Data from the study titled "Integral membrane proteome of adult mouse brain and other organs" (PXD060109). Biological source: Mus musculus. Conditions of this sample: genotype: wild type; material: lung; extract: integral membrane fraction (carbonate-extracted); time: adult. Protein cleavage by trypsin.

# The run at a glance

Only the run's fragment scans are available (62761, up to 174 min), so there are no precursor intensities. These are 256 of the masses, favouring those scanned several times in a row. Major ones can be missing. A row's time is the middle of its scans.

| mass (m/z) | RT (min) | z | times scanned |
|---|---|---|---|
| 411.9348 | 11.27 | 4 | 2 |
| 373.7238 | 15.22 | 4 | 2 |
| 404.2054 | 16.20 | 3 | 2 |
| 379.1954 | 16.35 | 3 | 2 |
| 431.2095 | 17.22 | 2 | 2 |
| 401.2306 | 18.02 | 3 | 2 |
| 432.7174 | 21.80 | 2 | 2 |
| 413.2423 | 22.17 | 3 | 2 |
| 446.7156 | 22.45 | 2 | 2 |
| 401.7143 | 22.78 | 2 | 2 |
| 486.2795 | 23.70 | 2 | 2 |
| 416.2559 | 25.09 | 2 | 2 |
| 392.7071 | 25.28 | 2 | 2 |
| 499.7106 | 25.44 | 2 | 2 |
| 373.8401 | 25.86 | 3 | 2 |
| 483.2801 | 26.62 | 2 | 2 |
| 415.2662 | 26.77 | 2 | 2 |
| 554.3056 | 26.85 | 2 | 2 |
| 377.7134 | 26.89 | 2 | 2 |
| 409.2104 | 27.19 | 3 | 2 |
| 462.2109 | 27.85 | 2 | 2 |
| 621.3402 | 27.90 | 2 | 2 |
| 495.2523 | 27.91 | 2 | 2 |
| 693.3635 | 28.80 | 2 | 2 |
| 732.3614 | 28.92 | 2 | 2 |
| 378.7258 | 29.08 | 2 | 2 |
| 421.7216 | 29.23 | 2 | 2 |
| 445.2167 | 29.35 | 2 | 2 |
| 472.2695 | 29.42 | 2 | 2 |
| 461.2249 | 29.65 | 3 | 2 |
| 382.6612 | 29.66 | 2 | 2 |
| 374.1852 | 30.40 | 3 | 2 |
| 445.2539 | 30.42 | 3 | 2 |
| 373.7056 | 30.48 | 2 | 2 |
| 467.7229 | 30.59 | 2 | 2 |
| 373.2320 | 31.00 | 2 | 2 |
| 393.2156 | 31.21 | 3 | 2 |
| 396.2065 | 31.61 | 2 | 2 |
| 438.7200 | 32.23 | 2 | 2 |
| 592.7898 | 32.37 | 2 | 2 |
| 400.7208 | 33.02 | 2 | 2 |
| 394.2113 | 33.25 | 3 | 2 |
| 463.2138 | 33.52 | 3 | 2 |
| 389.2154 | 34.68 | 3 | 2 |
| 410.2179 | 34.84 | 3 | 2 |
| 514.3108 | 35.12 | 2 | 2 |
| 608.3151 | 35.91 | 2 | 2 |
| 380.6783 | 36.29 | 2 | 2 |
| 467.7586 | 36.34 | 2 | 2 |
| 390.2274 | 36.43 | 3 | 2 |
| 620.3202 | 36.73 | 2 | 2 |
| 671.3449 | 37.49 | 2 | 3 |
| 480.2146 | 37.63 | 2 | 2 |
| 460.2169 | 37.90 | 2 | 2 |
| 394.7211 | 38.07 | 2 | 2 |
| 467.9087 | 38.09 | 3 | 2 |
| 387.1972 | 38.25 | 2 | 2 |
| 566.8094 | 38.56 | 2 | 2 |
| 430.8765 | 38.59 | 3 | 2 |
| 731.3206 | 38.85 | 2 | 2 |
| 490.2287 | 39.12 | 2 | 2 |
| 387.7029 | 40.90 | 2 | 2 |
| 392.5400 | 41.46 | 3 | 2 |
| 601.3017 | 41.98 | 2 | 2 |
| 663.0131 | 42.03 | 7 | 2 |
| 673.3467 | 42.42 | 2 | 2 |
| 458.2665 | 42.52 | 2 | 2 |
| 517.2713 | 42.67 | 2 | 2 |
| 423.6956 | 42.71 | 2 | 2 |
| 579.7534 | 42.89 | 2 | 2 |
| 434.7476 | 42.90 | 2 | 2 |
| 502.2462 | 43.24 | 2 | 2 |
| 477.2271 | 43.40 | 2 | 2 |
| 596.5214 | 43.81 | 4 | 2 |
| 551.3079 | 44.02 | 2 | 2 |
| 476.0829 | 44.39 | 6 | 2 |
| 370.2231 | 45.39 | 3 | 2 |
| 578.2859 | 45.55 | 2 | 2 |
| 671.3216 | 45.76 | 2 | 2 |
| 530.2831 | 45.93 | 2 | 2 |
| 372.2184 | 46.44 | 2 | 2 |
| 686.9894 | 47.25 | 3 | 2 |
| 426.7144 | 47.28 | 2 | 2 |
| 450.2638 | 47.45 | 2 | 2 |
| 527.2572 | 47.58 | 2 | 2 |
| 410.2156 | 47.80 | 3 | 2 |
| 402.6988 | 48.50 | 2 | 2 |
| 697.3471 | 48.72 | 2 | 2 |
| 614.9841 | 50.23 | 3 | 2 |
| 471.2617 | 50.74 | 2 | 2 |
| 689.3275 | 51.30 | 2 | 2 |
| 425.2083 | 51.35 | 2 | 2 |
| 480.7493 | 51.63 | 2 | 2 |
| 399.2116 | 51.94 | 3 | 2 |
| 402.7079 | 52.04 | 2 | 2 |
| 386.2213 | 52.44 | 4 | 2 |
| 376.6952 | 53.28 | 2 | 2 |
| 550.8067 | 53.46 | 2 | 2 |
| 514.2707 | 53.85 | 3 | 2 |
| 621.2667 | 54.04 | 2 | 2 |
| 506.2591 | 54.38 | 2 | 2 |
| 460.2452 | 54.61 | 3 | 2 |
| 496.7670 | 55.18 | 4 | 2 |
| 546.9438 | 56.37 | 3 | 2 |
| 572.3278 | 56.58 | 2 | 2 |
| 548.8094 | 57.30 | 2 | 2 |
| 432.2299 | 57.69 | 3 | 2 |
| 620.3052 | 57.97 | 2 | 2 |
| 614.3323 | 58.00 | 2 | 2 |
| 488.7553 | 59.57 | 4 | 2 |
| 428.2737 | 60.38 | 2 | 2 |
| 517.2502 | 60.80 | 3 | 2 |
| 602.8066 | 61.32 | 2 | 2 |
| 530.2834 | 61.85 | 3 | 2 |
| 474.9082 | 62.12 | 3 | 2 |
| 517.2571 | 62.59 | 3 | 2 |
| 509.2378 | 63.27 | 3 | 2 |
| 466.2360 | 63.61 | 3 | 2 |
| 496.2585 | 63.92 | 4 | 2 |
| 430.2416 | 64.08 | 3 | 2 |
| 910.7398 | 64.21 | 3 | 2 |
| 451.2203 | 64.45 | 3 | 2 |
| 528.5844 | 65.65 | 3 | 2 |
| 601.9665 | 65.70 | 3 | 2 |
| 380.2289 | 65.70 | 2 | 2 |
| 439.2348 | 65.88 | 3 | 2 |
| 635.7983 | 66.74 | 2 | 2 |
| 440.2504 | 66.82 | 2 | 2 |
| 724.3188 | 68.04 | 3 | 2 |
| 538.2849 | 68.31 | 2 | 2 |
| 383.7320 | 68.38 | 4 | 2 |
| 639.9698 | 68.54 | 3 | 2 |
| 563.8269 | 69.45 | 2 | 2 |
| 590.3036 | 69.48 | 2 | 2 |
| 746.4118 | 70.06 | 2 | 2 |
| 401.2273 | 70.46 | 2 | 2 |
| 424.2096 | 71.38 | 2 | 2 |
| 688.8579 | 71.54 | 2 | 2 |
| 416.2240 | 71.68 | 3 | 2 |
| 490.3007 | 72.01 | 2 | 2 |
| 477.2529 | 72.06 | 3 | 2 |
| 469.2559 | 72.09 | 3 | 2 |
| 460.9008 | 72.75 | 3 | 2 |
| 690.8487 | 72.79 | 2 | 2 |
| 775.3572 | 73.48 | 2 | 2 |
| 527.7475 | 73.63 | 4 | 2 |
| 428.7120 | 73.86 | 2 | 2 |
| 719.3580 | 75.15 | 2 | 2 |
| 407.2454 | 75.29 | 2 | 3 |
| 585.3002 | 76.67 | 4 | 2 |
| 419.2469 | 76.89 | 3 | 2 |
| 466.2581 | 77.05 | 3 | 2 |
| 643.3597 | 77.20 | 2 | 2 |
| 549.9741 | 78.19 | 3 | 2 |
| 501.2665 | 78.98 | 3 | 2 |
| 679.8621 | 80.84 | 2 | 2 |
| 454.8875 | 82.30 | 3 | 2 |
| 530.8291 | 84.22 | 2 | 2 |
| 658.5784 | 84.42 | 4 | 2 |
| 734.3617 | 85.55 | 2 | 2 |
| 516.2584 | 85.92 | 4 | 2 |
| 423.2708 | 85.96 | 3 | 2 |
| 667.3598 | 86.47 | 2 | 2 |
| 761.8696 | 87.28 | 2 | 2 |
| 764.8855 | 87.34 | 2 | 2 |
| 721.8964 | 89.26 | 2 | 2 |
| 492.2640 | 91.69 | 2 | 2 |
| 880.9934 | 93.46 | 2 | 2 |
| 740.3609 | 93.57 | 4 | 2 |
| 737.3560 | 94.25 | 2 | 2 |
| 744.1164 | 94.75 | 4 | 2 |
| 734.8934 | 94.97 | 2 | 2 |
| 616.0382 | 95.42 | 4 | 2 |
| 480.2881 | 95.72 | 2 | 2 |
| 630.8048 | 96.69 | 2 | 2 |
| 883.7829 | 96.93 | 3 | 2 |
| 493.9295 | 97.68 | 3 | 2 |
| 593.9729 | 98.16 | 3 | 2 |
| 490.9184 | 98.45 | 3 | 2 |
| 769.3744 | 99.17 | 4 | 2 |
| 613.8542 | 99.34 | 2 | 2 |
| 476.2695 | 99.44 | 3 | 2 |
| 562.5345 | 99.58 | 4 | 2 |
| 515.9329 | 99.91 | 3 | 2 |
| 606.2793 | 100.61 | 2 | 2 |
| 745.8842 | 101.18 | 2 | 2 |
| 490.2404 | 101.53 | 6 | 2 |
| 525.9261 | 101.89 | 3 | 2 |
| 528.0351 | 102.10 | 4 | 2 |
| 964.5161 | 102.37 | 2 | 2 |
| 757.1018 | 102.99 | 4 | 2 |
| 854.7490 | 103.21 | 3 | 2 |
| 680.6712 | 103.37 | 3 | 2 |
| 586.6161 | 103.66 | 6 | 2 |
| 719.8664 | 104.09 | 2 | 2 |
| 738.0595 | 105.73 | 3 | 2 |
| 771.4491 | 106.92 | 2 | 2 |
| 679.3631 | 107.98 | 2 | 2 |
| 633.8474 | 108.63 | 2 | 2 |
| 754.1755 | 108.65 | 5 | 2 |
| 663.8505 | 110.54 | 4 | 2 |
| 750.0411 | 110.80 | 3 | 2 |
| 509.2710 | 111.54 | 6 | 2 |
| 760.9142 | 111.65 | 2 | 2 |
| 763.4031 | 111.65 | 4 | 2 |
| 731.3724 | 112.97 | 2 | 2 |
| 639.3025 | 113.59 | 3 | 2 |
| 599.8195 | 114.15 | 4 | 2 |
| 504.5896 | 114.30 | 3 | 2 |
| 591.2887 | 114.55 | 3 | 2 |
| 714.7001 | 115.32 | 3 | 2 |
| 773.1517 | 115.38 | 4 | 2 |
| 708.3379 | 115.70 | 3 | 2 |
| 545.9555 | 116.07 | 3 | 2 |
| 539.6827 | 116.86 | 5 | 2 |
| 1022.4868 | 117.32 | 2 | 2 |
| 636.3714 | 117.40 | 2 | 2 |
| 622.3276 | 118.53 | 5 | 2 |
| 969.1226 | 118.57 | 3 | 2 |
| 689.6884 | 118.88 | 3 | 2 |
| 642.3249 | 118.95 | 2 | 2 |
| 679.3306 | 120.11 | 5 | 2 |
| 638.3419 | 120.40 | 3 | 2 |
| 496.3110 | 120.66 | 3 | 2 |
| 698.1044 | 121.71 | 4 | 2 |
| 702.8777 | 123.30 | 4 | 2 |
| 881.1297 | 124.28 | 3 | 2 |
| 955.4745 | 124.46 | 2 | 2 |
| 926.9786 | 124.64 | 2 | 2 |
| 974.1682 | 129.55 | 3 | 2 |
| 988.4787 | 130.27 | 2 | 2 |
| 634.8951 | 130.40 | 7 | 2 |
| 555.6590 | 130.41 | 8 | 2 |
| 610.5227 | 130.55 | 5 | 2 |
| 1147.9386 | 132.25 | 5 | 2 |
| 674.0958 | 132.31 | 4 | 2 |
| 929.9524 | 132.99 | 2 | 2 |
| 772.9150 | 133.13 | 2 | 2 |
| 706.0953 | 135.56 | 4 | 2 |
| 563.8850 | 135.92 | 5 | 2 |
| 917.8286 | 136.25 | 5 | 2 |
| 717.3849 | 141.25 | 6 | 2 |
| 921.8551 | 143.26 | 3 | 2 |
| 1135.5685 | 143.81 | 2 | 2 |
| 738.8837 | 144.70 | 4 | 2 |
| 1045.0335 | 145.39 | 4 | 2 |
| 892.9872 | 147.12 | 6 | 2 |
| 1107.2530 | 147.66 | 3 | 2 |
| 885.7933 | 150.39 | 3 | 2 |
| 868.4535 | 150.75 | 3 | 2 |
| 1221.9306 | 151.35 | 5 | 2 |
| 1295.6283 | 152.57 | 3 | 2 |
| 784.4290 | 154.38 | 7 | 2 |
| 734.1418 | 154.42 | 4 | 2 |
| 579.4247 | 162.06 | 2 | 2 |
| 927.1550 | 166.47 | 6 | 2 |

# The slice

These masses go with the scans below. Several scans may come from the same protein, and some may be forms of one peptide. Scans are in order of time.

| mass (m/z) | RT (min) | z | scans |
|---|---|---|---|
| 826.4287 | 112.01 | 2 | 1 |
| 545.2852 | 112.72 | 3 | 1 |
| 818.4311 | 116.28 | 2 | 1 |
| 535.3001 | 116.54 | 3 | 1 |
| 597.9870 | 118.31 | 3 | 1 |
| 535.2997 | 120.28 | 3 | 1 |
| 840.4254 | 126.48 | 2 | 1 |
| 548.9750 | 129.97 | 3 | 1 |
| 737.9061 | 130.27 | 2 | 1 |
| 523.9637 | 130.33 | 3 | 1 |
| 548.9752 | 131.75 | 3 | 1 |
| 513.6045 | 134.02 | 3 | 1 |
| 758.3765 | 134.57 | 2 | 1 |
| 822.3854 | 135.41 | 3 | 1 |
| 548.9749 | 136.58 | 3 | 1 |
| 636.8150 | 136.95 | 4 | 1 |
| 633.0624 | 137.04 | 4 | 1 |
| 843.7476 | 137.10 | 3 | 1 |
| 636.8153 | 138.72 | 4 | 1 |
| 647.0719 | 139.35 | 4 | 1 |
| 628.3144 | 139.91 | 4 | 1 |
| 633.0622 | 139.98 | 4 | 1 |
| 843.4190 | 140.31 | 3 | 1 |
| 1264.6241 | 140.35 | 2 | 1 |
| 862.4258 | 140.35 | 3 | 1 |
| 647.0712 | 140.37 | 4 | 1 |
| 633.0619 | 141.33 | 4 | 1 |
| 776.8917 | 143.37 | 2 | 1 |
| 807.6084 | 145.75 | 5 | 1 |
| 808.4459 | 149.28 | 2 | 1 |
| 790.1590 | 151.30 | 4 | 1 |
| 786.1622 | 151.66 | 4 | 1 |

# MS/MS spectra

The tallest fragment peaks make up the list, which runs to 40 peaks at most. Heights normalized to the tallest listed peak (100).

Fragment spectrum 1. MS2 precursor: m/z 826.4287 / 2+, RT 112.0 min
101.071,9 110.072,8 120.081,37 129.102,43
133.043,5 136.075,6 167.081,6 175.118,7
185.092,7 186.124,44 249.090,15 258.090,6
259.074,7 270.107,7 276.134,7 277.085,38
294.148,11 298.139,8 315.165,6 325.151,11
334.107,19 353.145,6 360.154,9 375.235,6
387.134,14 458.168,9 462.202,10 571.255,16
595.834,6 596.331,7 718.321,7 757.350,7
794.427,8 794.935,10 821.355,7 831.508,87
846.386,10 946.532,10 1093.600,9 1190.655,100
Ions assigned:
1190.655,y10
831.508,y7
186.124,int GK
277.085,b2
120.081,Imm-F
334.107,b3
249.090,a2
794.935,precursor-CH4SO^2 13C
462.202,b4
946.532,y8
360.154,int PFD
1093.600,y9
794.427,precursor-CH4SO^2
596.331,y10^2 13C
175.118,y1
270.107,b3-CH4SO
757.350,b7-CH4SO
259.074,b2-H2O
821.355,b7
315.165,int EGK
375.235,y3
595.834,y10^2
Proposed peptides:
1. M[Oxidation]EGKPFDPVFILSR 0.99

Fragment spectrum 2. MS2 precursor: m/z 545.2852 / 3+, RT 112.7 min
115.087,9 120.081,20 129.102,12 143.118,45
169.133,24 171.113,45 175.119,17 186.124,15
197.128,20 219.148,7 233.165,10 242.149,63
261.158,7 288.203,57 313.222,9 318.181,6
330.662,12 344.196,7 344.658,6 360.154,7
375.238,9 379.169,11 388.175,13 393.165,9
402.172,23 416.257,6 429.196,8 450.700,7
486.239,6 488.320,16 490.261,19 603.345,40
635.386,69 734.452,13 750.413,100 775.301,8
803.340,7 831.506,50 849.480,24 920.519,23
Ions assigned:
635.386,y5
831.506,y7
402.172,b7^2
120.081,Imm-F
175.119,y1
488.320,y4
734.452,y6
375.238,y3
393.165,b7-H2O^2
450.700,b8^2
803.340,b7
344.196,int PVF
416.257,y7^2
344.658,b6-H2O^2
Proposed peptides:
1. M[Oxidation]EGKPFD[Dehydrated]PVFILSR 0.35
2. M[Oxidation]E[Dehydrated]GKPFDPVFILSR 0.35
3. ME[Dehydrated]GKP[Oxidation]FDPVFILSR 0.15

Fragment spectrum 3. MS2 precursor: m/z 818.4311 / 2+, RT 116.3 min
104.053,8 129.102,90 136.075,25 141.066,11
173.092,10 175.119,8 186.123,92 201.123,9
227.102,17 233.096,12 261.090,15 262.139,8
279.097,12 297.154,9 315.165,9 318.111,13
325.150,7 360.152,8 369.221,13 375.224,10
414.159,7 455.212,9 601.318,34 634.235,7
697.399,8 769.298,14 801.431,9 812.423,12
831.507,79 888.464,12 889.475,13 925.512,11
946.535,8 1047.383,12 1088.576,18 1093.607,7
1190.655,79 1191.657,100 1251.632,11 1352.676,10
Compared with scan 1, the neutral mass is about 16.00 Da lighter. The peaks in common include scan 1's y1, y7, y8, y9 and y10. Moved by the same mass: scan 1's b2 to 261.090, b3 to 318.111.
Ions assigned:
1191.657,y10 13C
1190.655,y10
831.507,y7
261.090,b2
318.111,b3
233.096,a2
315.165,int EGK
297.154,int EGK-H2O
104.053,Imm-M
946.535,y8
360.152,int PFD
175.119,y1
1093.607,y9
Proposed peptides:
1. MEGKPFDPVFILSR 0.99

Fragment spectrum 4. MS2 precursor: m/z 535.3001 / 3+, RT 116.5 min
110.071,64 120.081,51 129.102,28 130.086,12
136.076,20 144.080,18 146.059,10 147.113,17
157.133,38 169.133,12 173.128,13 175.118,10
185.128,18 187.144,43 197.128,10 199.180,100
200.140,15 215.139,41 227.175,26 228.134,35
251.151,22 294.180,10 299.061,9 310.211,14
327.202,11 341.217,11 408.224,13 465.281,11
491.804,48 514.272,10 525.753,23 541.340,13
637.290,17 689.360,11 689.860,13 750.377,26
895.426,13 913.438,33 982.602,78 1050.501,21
Ions assigned:
199.180,a2
110.071,Imm-H
120.081,Imm-F
187.144,int LT-CO
215.139,int LT
228.134,int IN
129.102,y1-H2O
750.377,y6
227.175,b2
525.753,y8^2
1050.501,y8
637.290,y5
147.113,y1
200.140,int IN-CO
310.211,b3-H2O
689.860,y11^2 13C
408.224,y3
130.086,y1-NH3
689.360,y11^2
197.128,int LT-H2O
294.180,y2
Proposed peptides:
1. LLTIIH[Oxidation]FINDNFK 0.30

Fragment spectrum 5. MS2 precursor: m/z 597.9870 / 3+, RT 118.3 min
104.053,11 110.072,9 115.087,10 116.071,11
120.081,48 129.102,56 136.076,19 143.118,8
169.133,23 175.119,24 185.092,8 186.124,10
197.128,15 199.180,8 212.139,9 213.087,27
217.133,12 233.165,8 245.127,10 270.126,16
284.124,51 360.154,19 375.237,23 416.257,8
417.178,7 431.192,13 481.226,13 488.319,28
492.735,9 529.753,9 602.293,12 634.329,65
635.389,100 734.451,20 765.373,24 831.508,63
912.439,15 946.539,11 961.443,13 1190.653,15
Relative to scan 3, this peptide measures about 156.09 Da heavier. Shared peaks include that scan's y1, y7, y8 and y10. Shifted by that mass: scan 3's b2 to 417.178 (b3 here).
Ions assigned:
635.389,y5
831.508,y7
129.102,a1
120.081,Imm-F
488.319,y4
213.087,int DP
175.119,y1
169.133,int PV-CO
375.237,y3
734.451,y6
360.154,int PFD
270.126,b2-H2O
197.128,int PV
1190.653,y10
961.443,b8
481.226,b8^2
602.293,b5
946.539,y8
104.053,Imm-M
186.124,int GK
245.127,y2-NH3
529.753,b9^2
416.257,y7^2
185.092,int DP-CO
417.178,b3
Proposed peptides:
1. [Formyl]-KMEGKPFDPVFILSR 0.50
2. KMEGK[Formyl]PFDPVFILSR 0.10

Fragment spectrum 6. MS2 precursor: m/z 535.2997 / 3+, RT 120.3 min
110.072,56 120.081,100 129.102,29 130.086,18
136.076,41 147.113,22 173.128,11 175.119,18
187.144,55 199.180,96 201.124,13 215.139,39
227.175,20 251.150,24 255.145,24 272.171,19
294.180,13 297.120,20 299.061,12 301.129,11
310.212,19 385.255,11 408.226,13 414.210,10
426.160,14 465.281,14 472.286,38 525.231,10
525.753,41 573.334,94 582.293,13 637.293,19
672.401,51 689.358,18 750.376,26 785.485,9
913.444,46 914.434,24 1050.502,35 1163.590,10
Ions assigned:
120.081,Imm-F
199.180,a2
110.072,Imm-H
187.144,int LT-CO
525.753,y8^2
215.139,int LT
1050.502,y8
129.102,y1-H2O
750.376,y6
147.113,y1
227.175,b2
637.293,y5
310.212,b3-H2O
130.086,y1-NH3
689.358,y11^2
582.293,y9^2
294.180,y2
408.226,y3
301.129,int H[Oxidation]F
1163.590,y9
414.210,int IH[Oxidation]F
Proposed peptides:
1. LLTIIH[Oxidation]FINDNFK 0.25

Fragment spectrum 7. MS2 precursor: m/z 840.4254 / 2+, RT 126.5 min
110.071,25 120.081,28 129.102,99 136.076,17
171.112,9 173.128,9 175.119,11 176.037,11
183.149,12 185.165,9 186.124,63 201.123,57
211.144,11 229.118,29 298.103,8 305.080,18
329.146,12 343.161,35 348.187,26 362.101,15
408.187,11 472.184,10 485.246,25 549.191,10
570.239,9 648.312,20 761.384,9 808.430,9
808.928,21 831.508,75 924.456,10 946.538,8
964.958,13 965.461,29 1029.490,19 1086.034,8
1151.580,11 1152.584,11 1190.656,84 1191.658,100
Relative to scan 1, this peptide measures about 27.99 Da heavier. The peaks in common include that scan's y1, y7, y8 and y10. Shifted by that mass: scan 1's b2 to 305.080, b3 to 362.101.
Ions assigned:
1191.658,y10 13C
1190.656,y10
831.508,y7
120.081,Imm-F
305.080,b2
362.101,b3
175.119,y1
176.037,b1
472.184,b4-H2O
808.430,precursor-CH4SO^2
298.103,b3-CH4SO
946.538,y8
Proposed peptides:
1. [Formyl]-M[Oxidation]EGKPFDPVFILSR 0.90

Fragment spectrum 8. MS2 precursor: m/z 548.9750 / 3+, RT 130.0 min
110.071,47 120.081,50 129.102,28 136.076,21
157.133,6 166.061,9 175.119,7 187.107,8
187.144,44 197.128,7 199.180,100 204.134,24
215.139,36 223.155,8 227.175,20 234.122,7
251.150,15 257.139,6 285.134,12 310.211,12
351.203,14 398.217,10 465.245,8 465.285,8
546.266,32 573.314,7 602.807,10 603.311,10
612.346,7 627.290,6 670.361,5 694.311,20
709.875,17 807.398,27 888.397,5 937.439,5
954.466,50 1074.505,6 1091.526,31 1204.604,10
Ions assigned: none made
Proposed peptides: no confident match

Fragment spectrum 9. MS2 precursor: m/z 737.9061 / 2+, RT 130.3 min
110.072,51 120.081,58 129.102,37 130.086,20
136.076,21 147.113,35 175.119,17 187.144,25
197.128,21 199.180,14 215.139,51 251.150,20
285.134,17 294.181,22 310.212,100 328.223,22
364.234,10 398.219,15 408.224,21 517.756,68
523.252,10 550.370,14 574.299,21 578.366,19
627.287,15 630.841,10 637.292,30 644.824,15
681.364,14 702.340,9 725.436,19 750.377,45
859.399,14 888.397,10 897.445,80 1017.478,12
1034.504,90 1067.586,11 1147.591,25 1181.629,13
Ions assigned:
310.212,b3-H2O
1034.504,y8
897.445,y7
517.756,y8^2
120.081,Imm-F
110.072,Imm-H
215.139,b2
750.377,y6
129.102,y1-H2O
147.113,y1
637.292,y5
1147.591,y9
187.144,a2
328.223,b3
294.181,y2
408.224,y3
197.128,b2-H2O
574.299,y9^2
251.150,int IH
130.086,y1-NH3
725.436,b6
578.366,b5
285.134,int HF
398.219,int IHF
681.364,y11^2
550.370,a5
1181.629,b10
1017.478,y8-NH3
1067.586,b9
523.252,y4
364.234,int IIH
630.841,y10^2
Proposed peptides:
1. LTIIHFINDNFK 0.99

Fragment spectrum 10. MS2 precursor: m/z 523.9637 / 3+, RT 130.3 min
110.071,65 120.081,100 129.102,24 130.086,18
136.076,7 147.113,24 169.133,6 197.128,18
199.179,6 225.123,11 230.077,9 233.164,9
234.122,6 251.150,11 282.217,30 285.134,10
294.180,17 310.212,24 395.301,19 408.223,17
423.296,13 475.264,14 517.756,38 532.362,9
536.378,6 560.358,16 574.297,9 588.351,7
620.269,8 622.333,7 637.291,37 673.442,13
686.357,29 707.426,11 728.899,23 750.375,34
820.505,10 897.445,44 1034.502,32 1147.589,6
Compared with scan 9, the neutral mass is about 95.07 Da heavier. Shared peaks include scan 9's y3, y5, y6, y7, y8, y8^2, y9 and y9^2. Shifted by that mass, divided by the ion's charge: scan 9's b2 to 310.212 (b3 here), b3 to 423.296 (b4 here), b5 to 673.442 (b6 here), b6 to 820.505 (b7 here), y11^2 to 728.899 (y12^2 here).
Ions assigned:
120.081,Imm-F
110.071,Imm-H
897.445,y7
517.756,y8^2
637.291,y5
750.375,y6
1034.502,y8
282.217,a3
129.102,y1-H2O
310.212,b3
147.113,y1
728.899,y12^2
395.301,a4
130.086,y1-NH3
197.128,int LT[Dehydrated]
294.180,y2
408.223,y3
673.442,b6
423.296,b4
251.150,int IH
285.134,int HF
820.505,b7
574.297,y9^2
230.077,int ND
620.269,y5-NH3
536.378,b5
169.133,int LT[Dehydrated]-CO
1147.589,y9
199.179,a2
Proposed peptides:
1. LLT[Dehydrated]IIHFINDNFK 0.85

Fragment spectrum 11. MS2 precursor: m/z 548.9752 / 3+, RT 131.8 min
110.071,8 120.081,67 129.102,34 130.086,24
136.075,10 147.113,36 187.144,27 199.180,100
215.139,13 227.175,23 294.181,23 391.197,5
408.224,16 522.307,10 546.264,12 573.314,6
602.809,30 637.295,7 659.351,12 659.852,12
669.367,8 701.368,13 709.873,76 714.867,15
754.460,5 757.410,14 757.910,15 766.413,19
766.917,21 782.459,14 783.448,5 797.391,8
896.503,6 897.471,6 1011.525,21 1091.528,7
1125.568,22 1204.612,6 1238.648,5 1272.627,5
Compared with scan 10, the neutral mass is about 75.03 Da heavier. The peaks in common include that scan's y1, y2, y3 and y5. Moved by the same mass, divided by the ion's charge: scan 10's y12^2 to 766.413.
Ions assigned:
199.180,a2
709.873,y11^2
120.081,Imm-F
147.113,y1
129.102,y1-H2O
602.809,y9^2
187.144,int LT-CO
130.086,y1-NH3
227.175,b2
294.181,y2
766.917,y12^2 13C
766.413,y12^2
408.224,y3
757.910,y12-NH3^2
757.410,y12-H2O^2
701.368,y11-NH3^2
215.139,int LT
659.852,y10^2 13C
659.351,y10^2
546.264,y8^2
522.307,int TIIH[Carbamidomethyl]
110.071,Imm-H
1091.528,y8
637.295,y5
1204.612,y9
391.197,y3-NH3
Proposed peptides:
1. LLTIIH[Carbamidomethyl]FINDNFK 0.70

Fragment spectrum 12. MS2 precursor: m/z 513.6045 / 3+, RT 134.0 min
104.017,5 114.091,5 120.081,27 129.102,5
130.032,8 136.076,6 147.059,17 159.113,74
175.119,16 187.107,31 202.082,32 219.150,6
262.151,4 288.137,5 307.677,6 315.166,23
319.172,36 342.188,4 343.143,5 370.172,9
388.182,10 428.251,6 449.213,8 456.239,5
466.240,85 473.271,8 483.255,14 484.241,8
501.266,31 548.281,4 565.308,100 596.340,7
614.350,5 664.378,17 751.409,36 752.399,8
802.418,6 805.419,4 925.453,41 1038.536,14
Ions assigned:
565.308,y5
466.240,y4
159.113,a2
925.453,y8
751.409,y7
319.172,y3
202.082,int SN
501.266,b5
187.107,b2
120.081,Imm-F
315.166,int SNI
664.378,y6
175.119,y1
1038.536,y9
483.255,b5-H2O
388.182,b4
370.172,b4-H2O
484.241,b5-NH3
449.213,y4-NH3
473.271,a5
596.340,b6-H2O
428.251,int SNII
288.137,int IC[Propionamide]
614.350,b6
548.281,y5-NH3
262.151,y2
Proposed peptides:
1. SVSNIIC[Propionamide]SVVFGSR 0.90

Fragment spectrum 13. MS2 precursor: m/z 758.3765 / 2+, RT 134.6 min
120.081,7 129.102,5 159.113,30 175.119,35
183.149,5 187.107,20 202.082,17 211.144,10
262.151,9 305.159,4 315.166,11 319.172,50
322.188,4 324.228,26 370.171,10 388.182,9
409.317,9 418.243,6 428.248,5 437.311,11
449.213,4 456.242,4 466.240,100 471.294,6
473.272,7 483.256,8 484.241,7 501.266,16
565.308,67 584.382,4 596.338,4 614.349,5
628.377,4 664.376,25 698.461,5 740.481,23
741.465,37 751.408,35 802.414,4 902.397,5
Relative to scan 12, the neutral mass is about 23.05 Da lighter. The peaks in common include scan 12's b6, y1, y2, y3, y4, y5, y6 and y7. Moved by the same mass: scan 12's y8 to 902.397.
Ions assigned:
466.240,y4
565.308,y5
319.172,y3
175.119,y1
751.408,y7
159.113,a2
664.376,y6
187.107,b2
202.082,int SN
501.266,b5
315.166,int SNI
370.171,b4-H2O
388.182,b4
262.151,y2
483.256,b5-H2O
120.081,Imm-F
473.272,a5
484.241,b5-NH3
428.248,int SNII
614.349,b6
902.397,y8
596.338,b6-H2O
449.213,y4-NH3
Proposed peptides:
1. SVSNIIC[Trioxidation]SVVFGSR 0.90

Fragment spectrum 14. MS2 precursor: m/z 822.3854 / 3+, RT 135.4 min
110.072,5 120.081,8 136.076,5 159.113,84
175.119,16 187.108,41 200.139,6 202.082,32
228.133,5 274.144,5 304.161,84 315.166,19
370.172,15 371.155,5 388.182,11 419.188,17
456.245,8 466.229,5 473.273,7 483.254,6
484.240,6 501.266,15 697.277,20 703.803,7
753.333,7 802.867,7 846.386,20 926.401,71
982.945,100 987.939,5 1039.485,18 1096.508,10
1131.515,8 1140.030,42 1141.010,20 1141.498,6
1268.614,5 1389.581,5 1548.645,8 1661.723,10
Against scan 12, this peptide measures about 926.34 Da heavier. Recurring here: that scan's b2, b4, b5 and y1.
Ions assigned:
982.945,y16^2
159.113,a2
304.161,y2
926.401,y15^2
1140.030,y19^2
187.108,b2
202.082,int SN
697.277,y5
846.386,y14^2
315.166,int SNI
1039.485,y17^2
419.188,y3
175.119,y1
501.266,b5
370.172,b4-H2O
388.182,b4
1096.508,y18^2
120.081,Imm-F
1131.515,y19-NH3^2
753.333,y12^2
703.803,y11^2
802.867,y13^2
473.273,a5
483.254,b5-H2O
484.240,b5-NH3
200.139,int NI-CO
1389.581,y11-NH3
371.155,b4-NH3
228.133,int NI
136.076,Imm-Y
Proposed peptides:
1. SVSNIIC[Carbamidomethyl]SVVFGSRFDYDDER 0.99

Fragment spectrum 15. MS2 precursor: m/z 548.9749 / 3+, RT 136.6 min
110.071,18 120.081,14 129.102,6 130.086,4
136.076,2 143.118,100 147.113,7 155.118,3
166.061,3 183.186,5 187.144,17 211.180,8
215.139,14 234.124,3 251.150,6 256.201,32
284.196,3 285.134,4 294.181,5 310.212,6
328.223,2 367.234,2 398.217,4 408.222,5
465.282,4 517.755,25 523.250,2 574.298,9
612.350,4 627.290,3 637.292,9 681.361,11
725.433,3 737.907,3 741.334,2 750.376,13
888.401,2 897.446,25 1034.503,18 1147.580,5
Against scan 10, the neutral mass is about 75.03 Da heavier. The peaks in common include that scan's y3, y5, y6, y7, y8, y8^2, y9 and y9^2.
Ions assigned:
143.118,a1
256.201,a2
897.446,y7
517.755,y8^2
1034.503,y8
110.071,Imm-H
187.144,int LT-CO
215.139,int LT
120.081,Imm-F
750.376,y6
681.361,y11^2
574.298,y9^2
637.292,y5
147.113,y1
310.212,int LTI-H2O
129.102,y1-H2O
251.150,int IH
1147.580,y9
294.181,y2
408.222,y3
465.282,int TIIH
285.134,int HF
398.217,int IHF
130.086,y1-NH3
284.196,b2
737.907,y12^2
523.250,y4
328.223,int LTI
367.234,b3-H2O
Proposed peptides:
1. [Carbamidomethyl]-LLTIIHFINDNFK 0.85

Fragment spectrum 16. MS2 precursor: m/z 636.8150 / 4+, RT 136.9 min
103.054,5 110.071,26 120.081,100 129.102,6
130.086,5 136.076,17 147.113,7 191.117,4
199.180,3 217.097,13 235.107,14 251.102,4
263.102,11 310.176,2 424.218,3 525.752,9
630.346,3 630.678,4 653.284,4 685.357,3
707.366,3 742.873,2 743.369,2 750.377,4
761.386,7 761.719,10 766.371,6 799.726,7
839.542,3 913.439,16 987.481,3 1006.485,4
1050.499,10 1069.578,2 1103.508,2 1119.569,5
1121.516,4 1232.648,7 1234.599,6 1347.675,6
Ions assigned: none made
Proposed peptides: no confident match

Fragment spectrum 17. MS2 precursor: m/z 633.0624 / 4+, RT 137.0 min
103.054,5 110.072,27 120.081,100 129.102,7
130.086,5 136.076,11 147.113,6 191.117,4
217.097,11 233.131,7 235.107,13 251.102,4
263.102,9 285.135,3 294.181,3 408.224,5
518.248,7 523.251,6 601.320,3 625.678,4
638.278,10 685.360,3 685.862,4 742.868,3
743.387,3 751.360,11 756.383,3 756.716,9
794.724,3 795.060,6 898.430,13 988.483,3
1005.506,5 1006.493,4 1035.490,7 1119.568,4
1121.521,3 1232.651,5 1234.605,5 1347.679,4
Compared with scan 15, this peptide measures about 884.32 Da heavier. The peaks in common include that scan's y1, y2, y3 and y4.
Ions assigned:
120.081,Imm-F
110.072,Imm-H
898.430,y7
235.107,a2
751.360,y6
136.076,Imm-Y
638.278,y5
263.102,b2
129.102,y1-H2O
1035.490,y8
518.248,y8^2
147.113,y1
795.060,y19^3 13C
523.251,y4
130.086,y1-NH3
408.224,y3
794.724,y19^3
285.135,int HF
756.383,y18^3
294.181,y2
Proposed peptides:
1. FDYDDERLLTIIHFIN[Deamidated]DNFK 0.98

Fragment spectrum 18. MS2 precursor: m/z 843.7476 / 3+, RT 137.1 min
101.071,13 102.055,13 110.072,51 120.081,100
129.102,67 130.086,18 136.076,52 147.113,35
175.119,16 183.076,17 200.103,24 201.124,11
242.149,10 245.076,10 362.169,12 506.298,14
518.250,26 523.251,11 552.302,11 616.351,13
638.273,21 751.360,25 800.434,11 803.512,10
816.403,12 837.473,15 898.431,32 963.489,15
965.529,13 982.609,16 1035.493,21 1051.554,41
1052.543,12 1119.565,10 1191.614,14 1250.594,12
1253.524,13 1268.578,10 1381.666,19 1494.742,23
The same neutral mass as scan 17, in a different charge state and at about the same time. The peaks in common include that scan's y1, y4, y5, y6, y7, y8 and y8^2.
Ions assigned:
120.081,Imm-F
129.102,y1-H2O
136.076,Imm-Y
110.072,Imm-H
147.113,y1
898.431,y7
518.250,y8^2
751.360,y6
1494.742,b12
1035.493,y8
638.273,y5
1381.666,b11
130.086,y1-NH3
102.055,Imm-E
1052.543,y17^2
816.403,b13^2
523.251,y4
245.076,int DE
1268.578,b10
Proposed peptides:
1. FDYDDERLLTIIHFIN[Deamidated]DNFK 0.85

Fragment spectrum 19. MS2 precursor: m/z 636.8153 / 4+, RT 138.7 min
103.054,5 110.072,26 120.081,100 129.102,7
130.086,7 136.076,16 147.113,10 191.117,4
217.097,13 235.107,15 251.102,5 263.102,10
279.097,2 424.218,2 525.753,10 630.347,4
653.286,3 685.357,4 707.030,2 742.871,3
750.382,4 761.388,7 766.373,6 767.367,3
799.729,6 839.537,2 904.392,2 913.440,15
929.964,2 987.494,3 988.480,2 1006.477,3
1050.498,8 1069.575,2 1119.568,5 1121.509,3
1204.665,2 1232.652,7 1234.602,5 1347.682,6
Ions assigned: none made
Proposed peptides: no reliable match

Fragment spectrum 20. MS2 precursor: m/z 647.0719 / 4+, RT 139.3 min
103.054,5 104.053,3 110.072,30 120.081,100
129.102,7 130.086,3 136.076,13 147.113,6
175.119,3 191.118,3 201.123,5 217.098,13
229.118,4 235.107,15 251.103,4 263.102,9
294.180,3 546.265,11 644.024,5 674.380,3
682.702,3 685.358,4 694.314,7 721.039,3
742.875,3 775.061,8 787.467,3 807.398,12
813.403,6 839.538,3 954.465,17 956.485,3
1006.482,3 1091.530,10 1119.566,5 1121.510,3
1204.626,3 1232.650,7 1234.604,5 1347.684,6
Against scan 18, this peptide measures about 56.04 Da heavier. The peaks in common include scan 18's y1. Shifted by that mass, divided by the ion's charge: that scan's y5 to 694.314, y6 to 807.398, y7 to 954.465, y8 to 1091.530, y8^2 to 546.265.
Ions assigned:
120.081,Imm-F
110.072,Imm-H
954.465,y7
235.107,a2
136.076,Imm-Y
807.398,y6
546.265,y8^2
1091.530,y8
263.102,b2
775.061,y18^3
129.102,y1-H2O
694.314,y5
813.403,y19^3
147.113,y1
644.024,y15^3
130.086,y1-NH3
294.180,y2
Proposed peptides:
1. FDYDDERLLTIIHFIND[Carbamidomethyl]NFK 0.70

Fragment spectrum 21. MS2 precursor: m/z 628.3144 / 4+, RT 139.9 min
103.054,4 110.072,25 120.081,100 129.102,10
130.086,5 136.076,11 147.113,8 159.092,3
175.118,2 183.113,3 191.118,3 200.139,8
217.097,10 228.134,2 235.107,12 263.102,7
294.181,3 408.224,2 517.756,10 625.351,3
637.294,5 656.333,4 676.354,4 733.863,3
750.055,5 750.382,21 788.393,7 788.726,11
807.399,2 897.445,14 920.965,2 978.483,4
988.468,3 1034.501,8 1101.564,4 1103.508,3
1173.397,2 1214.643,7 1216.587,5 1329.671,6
Ions assigned:
120.081,Imm-F
110.072,Imm-H
750.382,y6
897.445,y7
235.107,a2
136.076,Imm-Y
788.726,y19^3 13C
517.756,y8^2
129.102,y1-H2O
1034.501,y8
200.139,int IN-CO
147.113,y1
788.393,y19^3
263.102,b2
750.055,y18^3
130.086,y1-NH3
637.294,y5
294.181,y2
408.224,y3
228.134,int IN
807.399,b13^2
Proposed peptides:
1. FDYD[Dehydrated]DERLLTIIHFINDNFK 0.10
2. FDYDD[Dehydrated]ERLLTIIHFINDNFK 0.10
3. FDYDDERLLT[Dehydrated]IIHFINDNFK 0.10

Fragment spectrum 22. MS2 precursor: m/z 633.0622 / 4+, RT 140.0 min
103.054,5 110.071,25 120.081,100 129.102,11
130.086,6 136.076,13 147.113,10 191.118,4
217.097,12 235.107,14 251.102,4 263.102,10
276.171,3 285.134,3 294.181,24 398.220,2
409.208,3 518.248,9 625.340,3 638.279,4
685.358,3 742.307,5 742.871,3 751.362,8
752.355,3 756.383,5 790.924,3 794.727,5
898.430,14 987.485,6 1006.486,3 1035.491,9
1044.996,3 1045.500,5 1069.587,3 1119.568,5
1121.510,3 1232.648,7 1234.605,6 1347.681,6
The same precursor as scan 17, but 3 min later. A modification may sit on another residue here, which would move the fragments between the two sites. The peaks in common include that scan's y2, y5, y6, y7, y8, y8^2, y18^3 and y19^3.
Ions assigned:
120.081,Imm-F
110.071,Imm-H
294.181,y2
235.107,a2
898.430,y7
136.076,Imm-Y
129.102,y1-H2O
263.102,b2
147.113,y1
518.248,y8^2
1035.491,y8
751.362,y6
130.086,y1-NH3
756.383,y18^3
794.727,y19^3
638.279,y5
409.208,y3
285.134,int HF
625.340,y15^3
276.171,y2-H2O
398.220,int IHF
Proposed peptides:
1. FDYDDERLLTIIHFINDN[Deamidated]FK 0.98

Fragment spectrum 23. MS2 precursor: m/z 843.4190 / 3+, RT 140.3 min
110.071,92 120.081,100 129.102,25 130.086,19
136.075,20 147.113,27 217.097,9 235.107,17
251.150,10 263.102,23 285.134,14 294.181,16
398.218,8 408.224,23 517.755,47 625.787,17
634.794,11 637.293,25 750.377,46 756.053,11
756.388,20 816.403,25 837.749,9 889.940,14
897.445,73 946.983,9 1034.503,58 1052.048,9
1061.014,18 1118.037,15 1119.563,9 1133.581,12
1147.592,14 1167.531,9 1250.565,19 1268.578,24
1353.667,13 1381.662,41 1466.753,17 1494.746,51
Compared with scan 22, this peptide measures about 0.98 Da lighter. The peaks in common include that scan's b2, y1 and y2. Moved by the same mass: scan 22's y3 to 408.224, y5 to 637.293, y6 to 750.377, y7 to 897.445, y8 to 1034.503.
Ions assigned:
120.081,Imm-F
110.071,Imm-H
897.445,y7
1034.503,y8
1494.746,b12
517.755,y8^2
750.377,y6
1381.662,b11
147.113,y1
129.102,y1-H2O
816.403,b13^2
637.293,y5
1268.578,b10
263.102,b2
408.224,y3
756.388,y18^3 13C
136.075,Imm-Y
1250.565,b10-H2O
130.086,y1-NH3
1061.014,b17^2
625.787,b10-H2O^2
235.107,a2
1466.753,a12
294.181,y2
1118.037,b18^2
285.134,int HF
889.940,b14^2
1147.592,y9
1353.667,a11
1133.581,y18^2
756.053,y18^3
634.794,b10^2
251.150,int IH
837.749,precursor-NH3^3
1167.531,b9
1052.048,y17^2
398.218,int IHF
Proposed peptides:
1. FDYDDERLLTIIHFINDNFK 0.99

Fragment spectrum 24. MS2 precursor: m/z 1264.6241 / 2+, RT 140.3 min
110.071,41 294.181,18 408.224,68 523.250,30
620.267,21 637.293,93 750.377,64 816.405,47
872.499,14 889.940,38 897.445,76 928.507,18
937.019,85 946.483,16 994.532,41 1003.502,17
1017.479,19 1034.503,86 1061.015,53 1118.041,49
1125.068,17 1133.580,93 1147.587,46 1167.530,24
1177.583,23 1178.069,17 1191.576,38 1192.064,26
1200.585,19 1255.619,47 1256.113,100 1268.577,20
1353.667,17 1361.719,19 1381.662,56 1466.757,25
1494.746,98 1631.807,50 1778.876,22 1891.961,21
Same neutral mass as scan 23, in a different charge state and at about the same time. The peaks in common include that scan's y2, y3, y5, y6, y7, y8, y9 and y18^2.
Ions assigned:
1256.113,precursor-NH3^2
1494.746,b12
637.293,y5
1133.580,y18^2
1034.503,y8
937.019,y15^2
897.445,y7
408.224,y3
750.377,y6
1381.662,b11
1061.015,b17^2
1631.807,b13
1118.041,b18^2
816.405,b13^2
1255.619,precursor-H2O^2
1147.587,y9
994.532,y16^2
110.071,Imm-H
889.940,b14^2
1191.576,b19^2
523.250,y4
1466.757,a12
1167.530,b9
1778.876,b14
1891.961,b15
620.267,y5-NH3
1268.577,b10
1017.479,y8-NH3
1361.719,y11
928.507,y15-NH3^2
294.181,y2
1003.502,b16^2
1353.667,a11
1125.068,y18-NH3^2
946.483,b15^2
872.499,y14^2
Proposed peptides:
1. FDYDDERLLTIIHFINDNFK 0.99

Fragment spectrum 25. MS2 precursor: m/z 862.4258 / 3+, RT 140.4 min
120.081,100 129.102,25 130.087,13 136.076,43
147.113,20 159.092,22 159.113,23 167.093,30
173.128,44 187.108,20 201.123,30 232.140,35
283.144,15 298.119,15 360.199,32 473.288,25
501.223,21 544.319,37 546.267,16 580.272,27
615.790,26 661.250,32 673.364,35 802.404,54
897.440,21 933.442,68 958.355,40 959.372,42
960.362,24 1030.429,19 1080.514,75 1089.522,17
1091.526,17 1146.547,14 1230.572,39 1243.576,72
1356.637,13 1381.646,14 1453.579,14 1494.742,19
Ions assigned:
120.081,Imm-F
1080.514,b17-H2O^2
136.076,Imm-Y
129.102,y1-H2O
897.440,y7
147.113,y1
1494.742,b12
1089.522,b17^2
1091.526,y8
546.267,y8^2
1381.646,b11
1146.547,b18^2
130.087,y1-NH3
Proposed peptides:
1. FDYDDERLLTIIH[Carbamidomethyl]FINDNFK 0.35

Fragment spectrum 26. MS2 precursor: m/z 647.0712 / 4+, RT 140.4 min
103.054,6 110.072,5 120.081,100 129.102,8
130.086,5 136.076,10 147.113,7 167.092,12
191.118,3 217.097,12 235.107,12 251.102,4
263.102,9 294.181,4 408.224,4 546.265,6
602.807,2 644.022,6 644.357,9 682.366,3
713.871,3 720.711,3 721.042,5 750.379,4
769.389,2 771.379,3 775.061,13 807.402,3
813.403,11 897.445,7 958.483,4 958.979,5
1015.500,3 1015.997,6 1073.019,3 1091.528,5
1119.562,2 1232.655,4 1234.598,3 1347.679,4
Against scan 23, the neutral mass is about 57.02 Da heavier. Shared peaks include scan 23's b2, y1, y2, y3, y6 and y7. Shifted by that mass, divided by the ion's charge: that scan's y8 to 1091.528, y8^2 to 546.265, y18^3 to 775.061.
Ions assigned:
120.081,Imm-F
775.061,y18^3
235.107,a2
813.403,y19^3
136.076,Imm-Y
263.102,b2
644.357,y15^3 13C
129.102,y1-H2O
147.113,y1
897.445,y7
644.022,y15^3
546.265,y8^2
130.086,y1-NH3
1091.528,y8
110.072,Imm-H
721.042,y17^3 13C
294.181,y2
750.379,y6
408.224,y3
720.711,y17^3
682.366,y16^3
602.807,y9^2
Proposed peptides:
1. FDYDDERLLTIIH[Carbamidomethyl]FINDNFK 0.90

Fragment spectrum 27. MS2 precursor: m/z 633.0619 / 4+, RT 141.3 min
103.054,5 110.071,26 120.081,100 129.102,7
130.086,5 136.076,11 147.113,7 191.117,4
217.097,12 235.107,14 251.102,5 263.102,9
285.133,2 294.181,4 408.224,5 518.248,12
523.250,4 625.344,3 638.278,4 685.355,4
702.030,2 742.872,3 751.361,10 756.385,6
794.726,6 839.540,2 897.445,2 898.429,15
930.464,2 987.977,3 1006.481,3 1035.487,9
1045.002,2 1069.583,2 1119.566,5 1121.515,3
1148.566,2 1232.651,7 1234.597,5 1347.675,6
The same precursor as scan 22. A modification may sit on another residue here, which would move the fragments between the two sites. The peaks in common include scan 22's y5, y6, y7, y8, y8^2, y15^3, y18^3 and y19^3.
Ions assigned:
120.081,Imm-F
110.071,Imm-H
898.429,y7
235.107,a2
518.248,y8^2
136.076,Imm-Y
751.361,y6
1035.487,y8
263.102,b2
147.113,y1
129.102,y1-H2O
756.385,y18^3
794.726,y19^3
408.224,y3
130.086,y1-NH3
638.278,y5
523.250,y4
294.181,y2
625.344,y15^3
285.133,int HF
702.030,y17^3
1148.566,y9
Proposed peptides:
1. FDYDDERLLTIIHFIN[Deamidated]DNFK 0.98

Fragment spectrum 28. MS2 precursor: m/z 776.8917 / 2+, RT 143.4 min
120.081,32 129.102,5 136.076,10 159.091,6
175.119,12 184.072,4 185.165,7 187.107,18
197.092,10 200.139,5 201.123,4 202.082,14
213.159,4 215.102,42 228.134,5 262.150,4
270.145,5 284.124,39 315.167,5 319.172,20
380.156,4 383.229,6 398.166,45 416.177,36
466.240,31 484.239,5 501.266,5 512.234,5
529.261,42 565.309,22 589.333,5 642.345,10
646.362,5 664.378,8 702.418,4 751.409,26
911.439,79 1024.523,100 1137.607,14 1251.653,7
Relative to scan 12, this peptide measures about 13.98 Da heavier. The peaks in common include that scan's y1, y2, y3, y4, y5, y6 and y7.
Ions assigned:
1024.523,y9
911.439,y8
398.166,b4-H2O
529.261,b5
215.102,b2
284.124,b3-H2O
416.177,b4
120.081,Imm-F
466.240,y4
751.409,y7
565.309,y5
319.172,y3
187.107,a2
1137.607,y10
202.082,int SN
175.119,y1
197.092,b2-H2O
642.345,b6
664.378,y6
1251.653,y11
315.167,int SNI
200.139,int NI-CO
501.266,a5
512.234,b5-NH3
646.362,y6-H2O
228.134,int NI
184.072,int SN-H2O
262.150,y2
Proposed peptides:
1. [Formyl]-SVSNIIC[Carbamidomethyl]SVVFGSR 0.90

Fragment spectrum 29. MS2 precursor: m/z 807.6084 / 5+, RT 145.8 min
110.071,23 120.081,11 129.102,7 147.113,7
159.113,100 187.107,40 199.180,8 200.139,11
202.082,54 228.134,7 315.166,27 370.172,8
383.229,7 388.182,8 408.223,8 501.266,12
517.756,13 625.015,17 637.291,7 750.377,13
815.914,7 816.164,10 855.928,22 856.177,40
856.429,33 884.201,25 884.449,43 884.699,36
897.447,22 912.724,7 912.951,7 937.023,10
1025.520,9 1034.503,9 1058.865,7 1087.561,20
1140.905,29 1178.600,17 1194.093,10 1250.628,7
Compared with scan 26, this peptide measures about 1448.75 Da heavier. Recurring here: that scan's y1, y3, y6 and y7.
Ions assigned:
159.113,a2
202.082,int SN
187.107,b2
315.166,int SNI
110.071,Imm-H
897.447,y7
625.015,y15^3
1178.600,y29^3
517.756,y8^2
750.377,y6
501.266,b5
120.081,Imm-F
200.139,int NI-CO
937.023,y15^2
1034.503,y8
1025.520,y25^3
370.172,b4-H2O
408.223,y3
388.182,b4
129.102,y1-H2O
147.113,y1
637.291,y5
228.134,int NI
Proposed peptides:
1. SVSNIIC[Carbamidomethyl]SVVFGSRFDYDDERLLTIIHFINDNFK 0.90

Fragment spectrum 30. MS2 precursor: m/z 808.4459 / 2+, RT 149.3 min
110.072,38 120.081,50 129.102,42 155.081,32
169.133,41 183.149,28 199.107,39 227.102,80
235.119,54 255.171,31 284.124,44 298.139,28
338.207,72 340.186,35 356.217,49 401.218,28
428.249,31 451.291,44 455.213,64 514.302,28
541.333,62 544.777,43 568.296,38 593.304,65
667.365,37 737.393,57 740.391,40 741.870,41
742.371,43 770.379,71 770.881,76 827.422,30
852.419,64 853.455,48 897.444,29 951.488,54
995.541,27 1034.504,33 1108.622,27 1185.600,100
Ions assigned:
338.207,b3-H2O
120.081,Imm-F
356.217,b3
451.291,b4-H2O
129.102,y1-H2O
110.072,Imm-H
1034.504,y8
255.171,b2
897.444,y7
Proposed peptides:
1. [Formyl]-LLTIIHFINDNFK 0.40

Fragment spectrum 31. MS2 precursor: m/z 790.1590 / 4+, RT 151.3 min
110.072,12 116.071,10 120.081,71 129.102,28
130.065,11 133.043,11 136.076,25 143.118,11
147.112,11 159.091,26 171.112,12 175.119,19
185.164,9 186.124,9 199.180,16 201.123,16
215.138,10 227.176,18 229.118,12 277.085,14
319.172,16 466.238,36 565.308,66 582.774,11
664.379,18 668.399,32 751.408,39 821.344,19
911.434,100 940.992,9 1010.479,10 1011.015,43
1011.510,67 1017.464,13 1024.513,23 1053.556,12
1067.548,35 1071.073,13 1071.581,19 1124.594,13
Relative to scan 1, the neutral mass is about 1505.76 Da heavier. Shared peaks include that scan's b2, b7 and y1.
Ions assigned:
911.434,y8
120.081,Imm-F
1011.510,b18^2 13C
565.308,y5
1011.015,b18^2
751.408,y7
466.238,y4
1067.548,b19^2
1024.513,y9
175.119,y1
1071.581,y19^2 13C
821.344,b7
227.176,int IL
664.379,y6
199.180,int IL-CO
201.123,int LS
319.172,y3
277.085,b2
1071.073,y19^2
1017.464,b9
133.043,Imm-C(cam)
582.774,b10^2
186.124,int GK
940.992,y17^2
Proposed peptides:
1. M[Oxidation]EGKPFDPVFILSRSVSNIIC[Carbamidomethyl]SVVFGSR 0.99

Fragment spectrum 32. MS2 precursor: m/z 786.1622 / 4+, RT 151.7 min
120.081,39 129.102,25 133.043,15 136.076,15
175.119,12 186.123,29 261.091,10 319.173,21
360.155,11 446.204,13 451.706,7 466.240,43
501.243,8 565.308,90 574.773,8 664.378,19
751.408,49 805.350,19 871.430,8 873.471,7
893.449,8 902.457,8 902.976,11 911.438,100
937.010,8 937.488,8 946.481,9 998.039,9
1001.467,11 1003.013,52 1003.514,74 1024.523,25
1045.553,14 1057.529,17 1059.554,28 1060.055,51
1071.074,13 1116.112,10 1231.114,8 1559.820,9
Against scan 31, this peptide measures about 15.99 Da lighter. Shared peaks include scan 31's y3, y4, y5, y6, y7, y8, y9 and y19^2. Moved by the same mass, divided by the ion's charge: scan 31's b2 to 261.091, b7 to 805.350, b9 to 1001.467, b10^2 to 574.773, b18^2 to 1003.013.
Ions assigned:
911.438,y8
565.308,y5
1003.514,b18^2 13C
1003.013,b18^2
1060.055,b19^2 13C
751.408,y7
466.240,y4
120.081,Imm-F
186.123,int GK
1059.554,b19^2
1024.523,y9
319.173,y3
805.350,b7
664.378,y6
133.043,Imm-C(cam)
446.204,b4
1071.074,y19^2
175.119,y1
360.155,int PFD
1001.467,b9
1116.112,b20^2
261.091,b2
574.773,b10^2
1231.114,b22-NH3^2
937.488,b17-NH3^2
501.243,b9^2
451.706,b8^2
Proposed peptides:
1. MEGKPFDPVFILSRSVSNIIC[Carbamidomethyl]SVVFGSR 0.99

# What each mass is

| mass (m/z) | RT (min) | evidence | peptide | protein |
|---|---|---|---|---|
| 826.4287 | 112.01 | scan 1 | M[Oxidation]EGKPFDPVFILSR | Cyp2f2 |
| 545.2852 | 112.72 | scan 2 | M[Oxidation]EGKPFD[Dehydrated]PVFILSR (site uncertain) | Cyp2f2 |
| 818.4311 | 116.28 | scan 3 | MEGKPFDPVFILSR | Cyp2f2 |
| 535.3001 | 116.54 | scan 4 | LLTIIH[Oxidation]FINDNFK (only a guess) | Cyp2f2, if the peptide is right |
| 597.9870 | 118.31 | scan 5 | [Formyl]-KMEGKPFDPVFILSR (uncertain) | Cyp2f2, if the peptide is right |
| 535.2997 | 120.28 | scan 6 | LLTIIH[Oxidation]FINDNFK (only a guess) | Cyp2f2, if the peptide is right |
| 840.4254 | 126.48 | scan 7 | [Formyl]-M[Oxidation]EGKPFDPVFILSR | Cyp2f2 |
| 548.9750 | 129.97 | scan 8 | unassigned | - |
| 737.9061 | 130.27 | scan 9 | LTIIHFINDNFK | Cyp2f2 |
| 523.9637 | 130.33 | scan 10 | LLT[Dehydrated]IIHFINDNFK | Cyp2f2 |
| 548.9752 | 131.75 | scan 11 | LLTIIH[Carbamidomethyl]FINDNFK (uncertain) | Cyp2f2, if the peptide is right |
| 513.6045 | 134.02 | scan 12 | SVSNIIC[Propionamide]SVVFGSR | Cyp2f2 |
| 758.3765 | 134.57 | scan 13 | SVSNIIC[Trioxidation]SVVFGSR | Cyp2f2 |
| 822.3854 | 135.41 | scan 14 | SVSNIIC[Carbamidomethyl]SVVFGSRFDYDDER | Cyp2f2 |
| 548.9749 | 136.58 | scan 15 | [Carbamidomethyl]-LLTIIHFINDNFK | Cyp2f2 |
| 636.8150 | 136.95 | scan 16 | unassigned | - |
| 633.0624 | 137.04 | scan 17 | FDYDDERLLTIIHFIN[Deamidated]DNFK | Cyp2f2 |
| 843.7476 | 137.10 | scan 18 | FDYDDERLLTIIHFIN[Deamidated]DNFK | Cyp2f2 |
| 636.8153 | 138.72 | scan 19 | unassigned | - |
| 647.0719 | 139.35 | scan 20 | FDYDDERLLTIIHFIND[Carbamidomethyl]NFK (uncertain) | Cyp2f2, if the peptide is right |
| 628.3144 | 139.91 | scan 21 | FDYD[Dehydrated]DERLLTIIHFINDNFK (only a guess) | Cyp2f2, if the peptide is right |
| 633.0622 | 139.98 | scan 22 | FDYDDERLLTIIHFINDN[Deamidated]FK | Cyp2f2 |
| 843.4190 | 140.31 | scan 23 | FDYDDERLLTIIHFINDNFK | Cyp2f2 |
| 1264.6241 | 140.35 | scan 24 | FDYDDERLLTIIHFINDNFK | Cyp2f2 |
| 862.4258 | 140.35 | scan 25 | FDYDDERLLTIIH[Carbamidomethyl]FINDNFK (only a guess) | Cyp2f2, if the peptide is right |
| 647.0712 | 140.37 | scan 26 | FDYDDERLLTIIH[Carbamidomethyl]FINDNFK | Cyp2f2 |
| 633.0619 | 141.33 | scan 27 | FDYDDERLLTIIHFIN[Deamidated]DNFK | Cyp2f2 |
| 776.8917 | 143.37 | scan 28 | [Formyl]-SVSNIIC[Carbamidomethyl]SVVFGSR | Cyp2f2 |
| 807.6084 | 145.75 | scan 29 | SVSNIIC[Carbamidomethyl]SVVFGSRFDYDDERLLTIIHFINDNFK | Cyp2f2 |
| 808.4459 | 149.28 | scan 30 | [Formyl]-LLTIIHFINDNFK (only a guess) | Cyp2f2, if the peptide is right |
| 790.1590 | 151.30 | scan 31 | M[Oxidation]EGKPFDPVFILSRSVSNIIC[Carbamidomethyl]SVVFGSR | Cyp2f2 |
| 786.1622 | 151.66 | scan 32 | MEGKPFDPVFILSRSVSNIIC[Carbamidomethyl]SVVFGSR | Cyp2f2 |

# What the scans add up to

- Scans 1, 2, 3, 7, 9, 10, 12, 13, 14, 15, 17, 18, 22, 23, 24, 26, 27, 28, 29, 31 and 32: 8 peptides of Cytochrome P450 2F2 (Cyp2f2, P33267). These scans cover residues 160-207 of its 491 residues. Scans 4, 5, 6, 11, 20, 21, 25 and 30 may belong here too.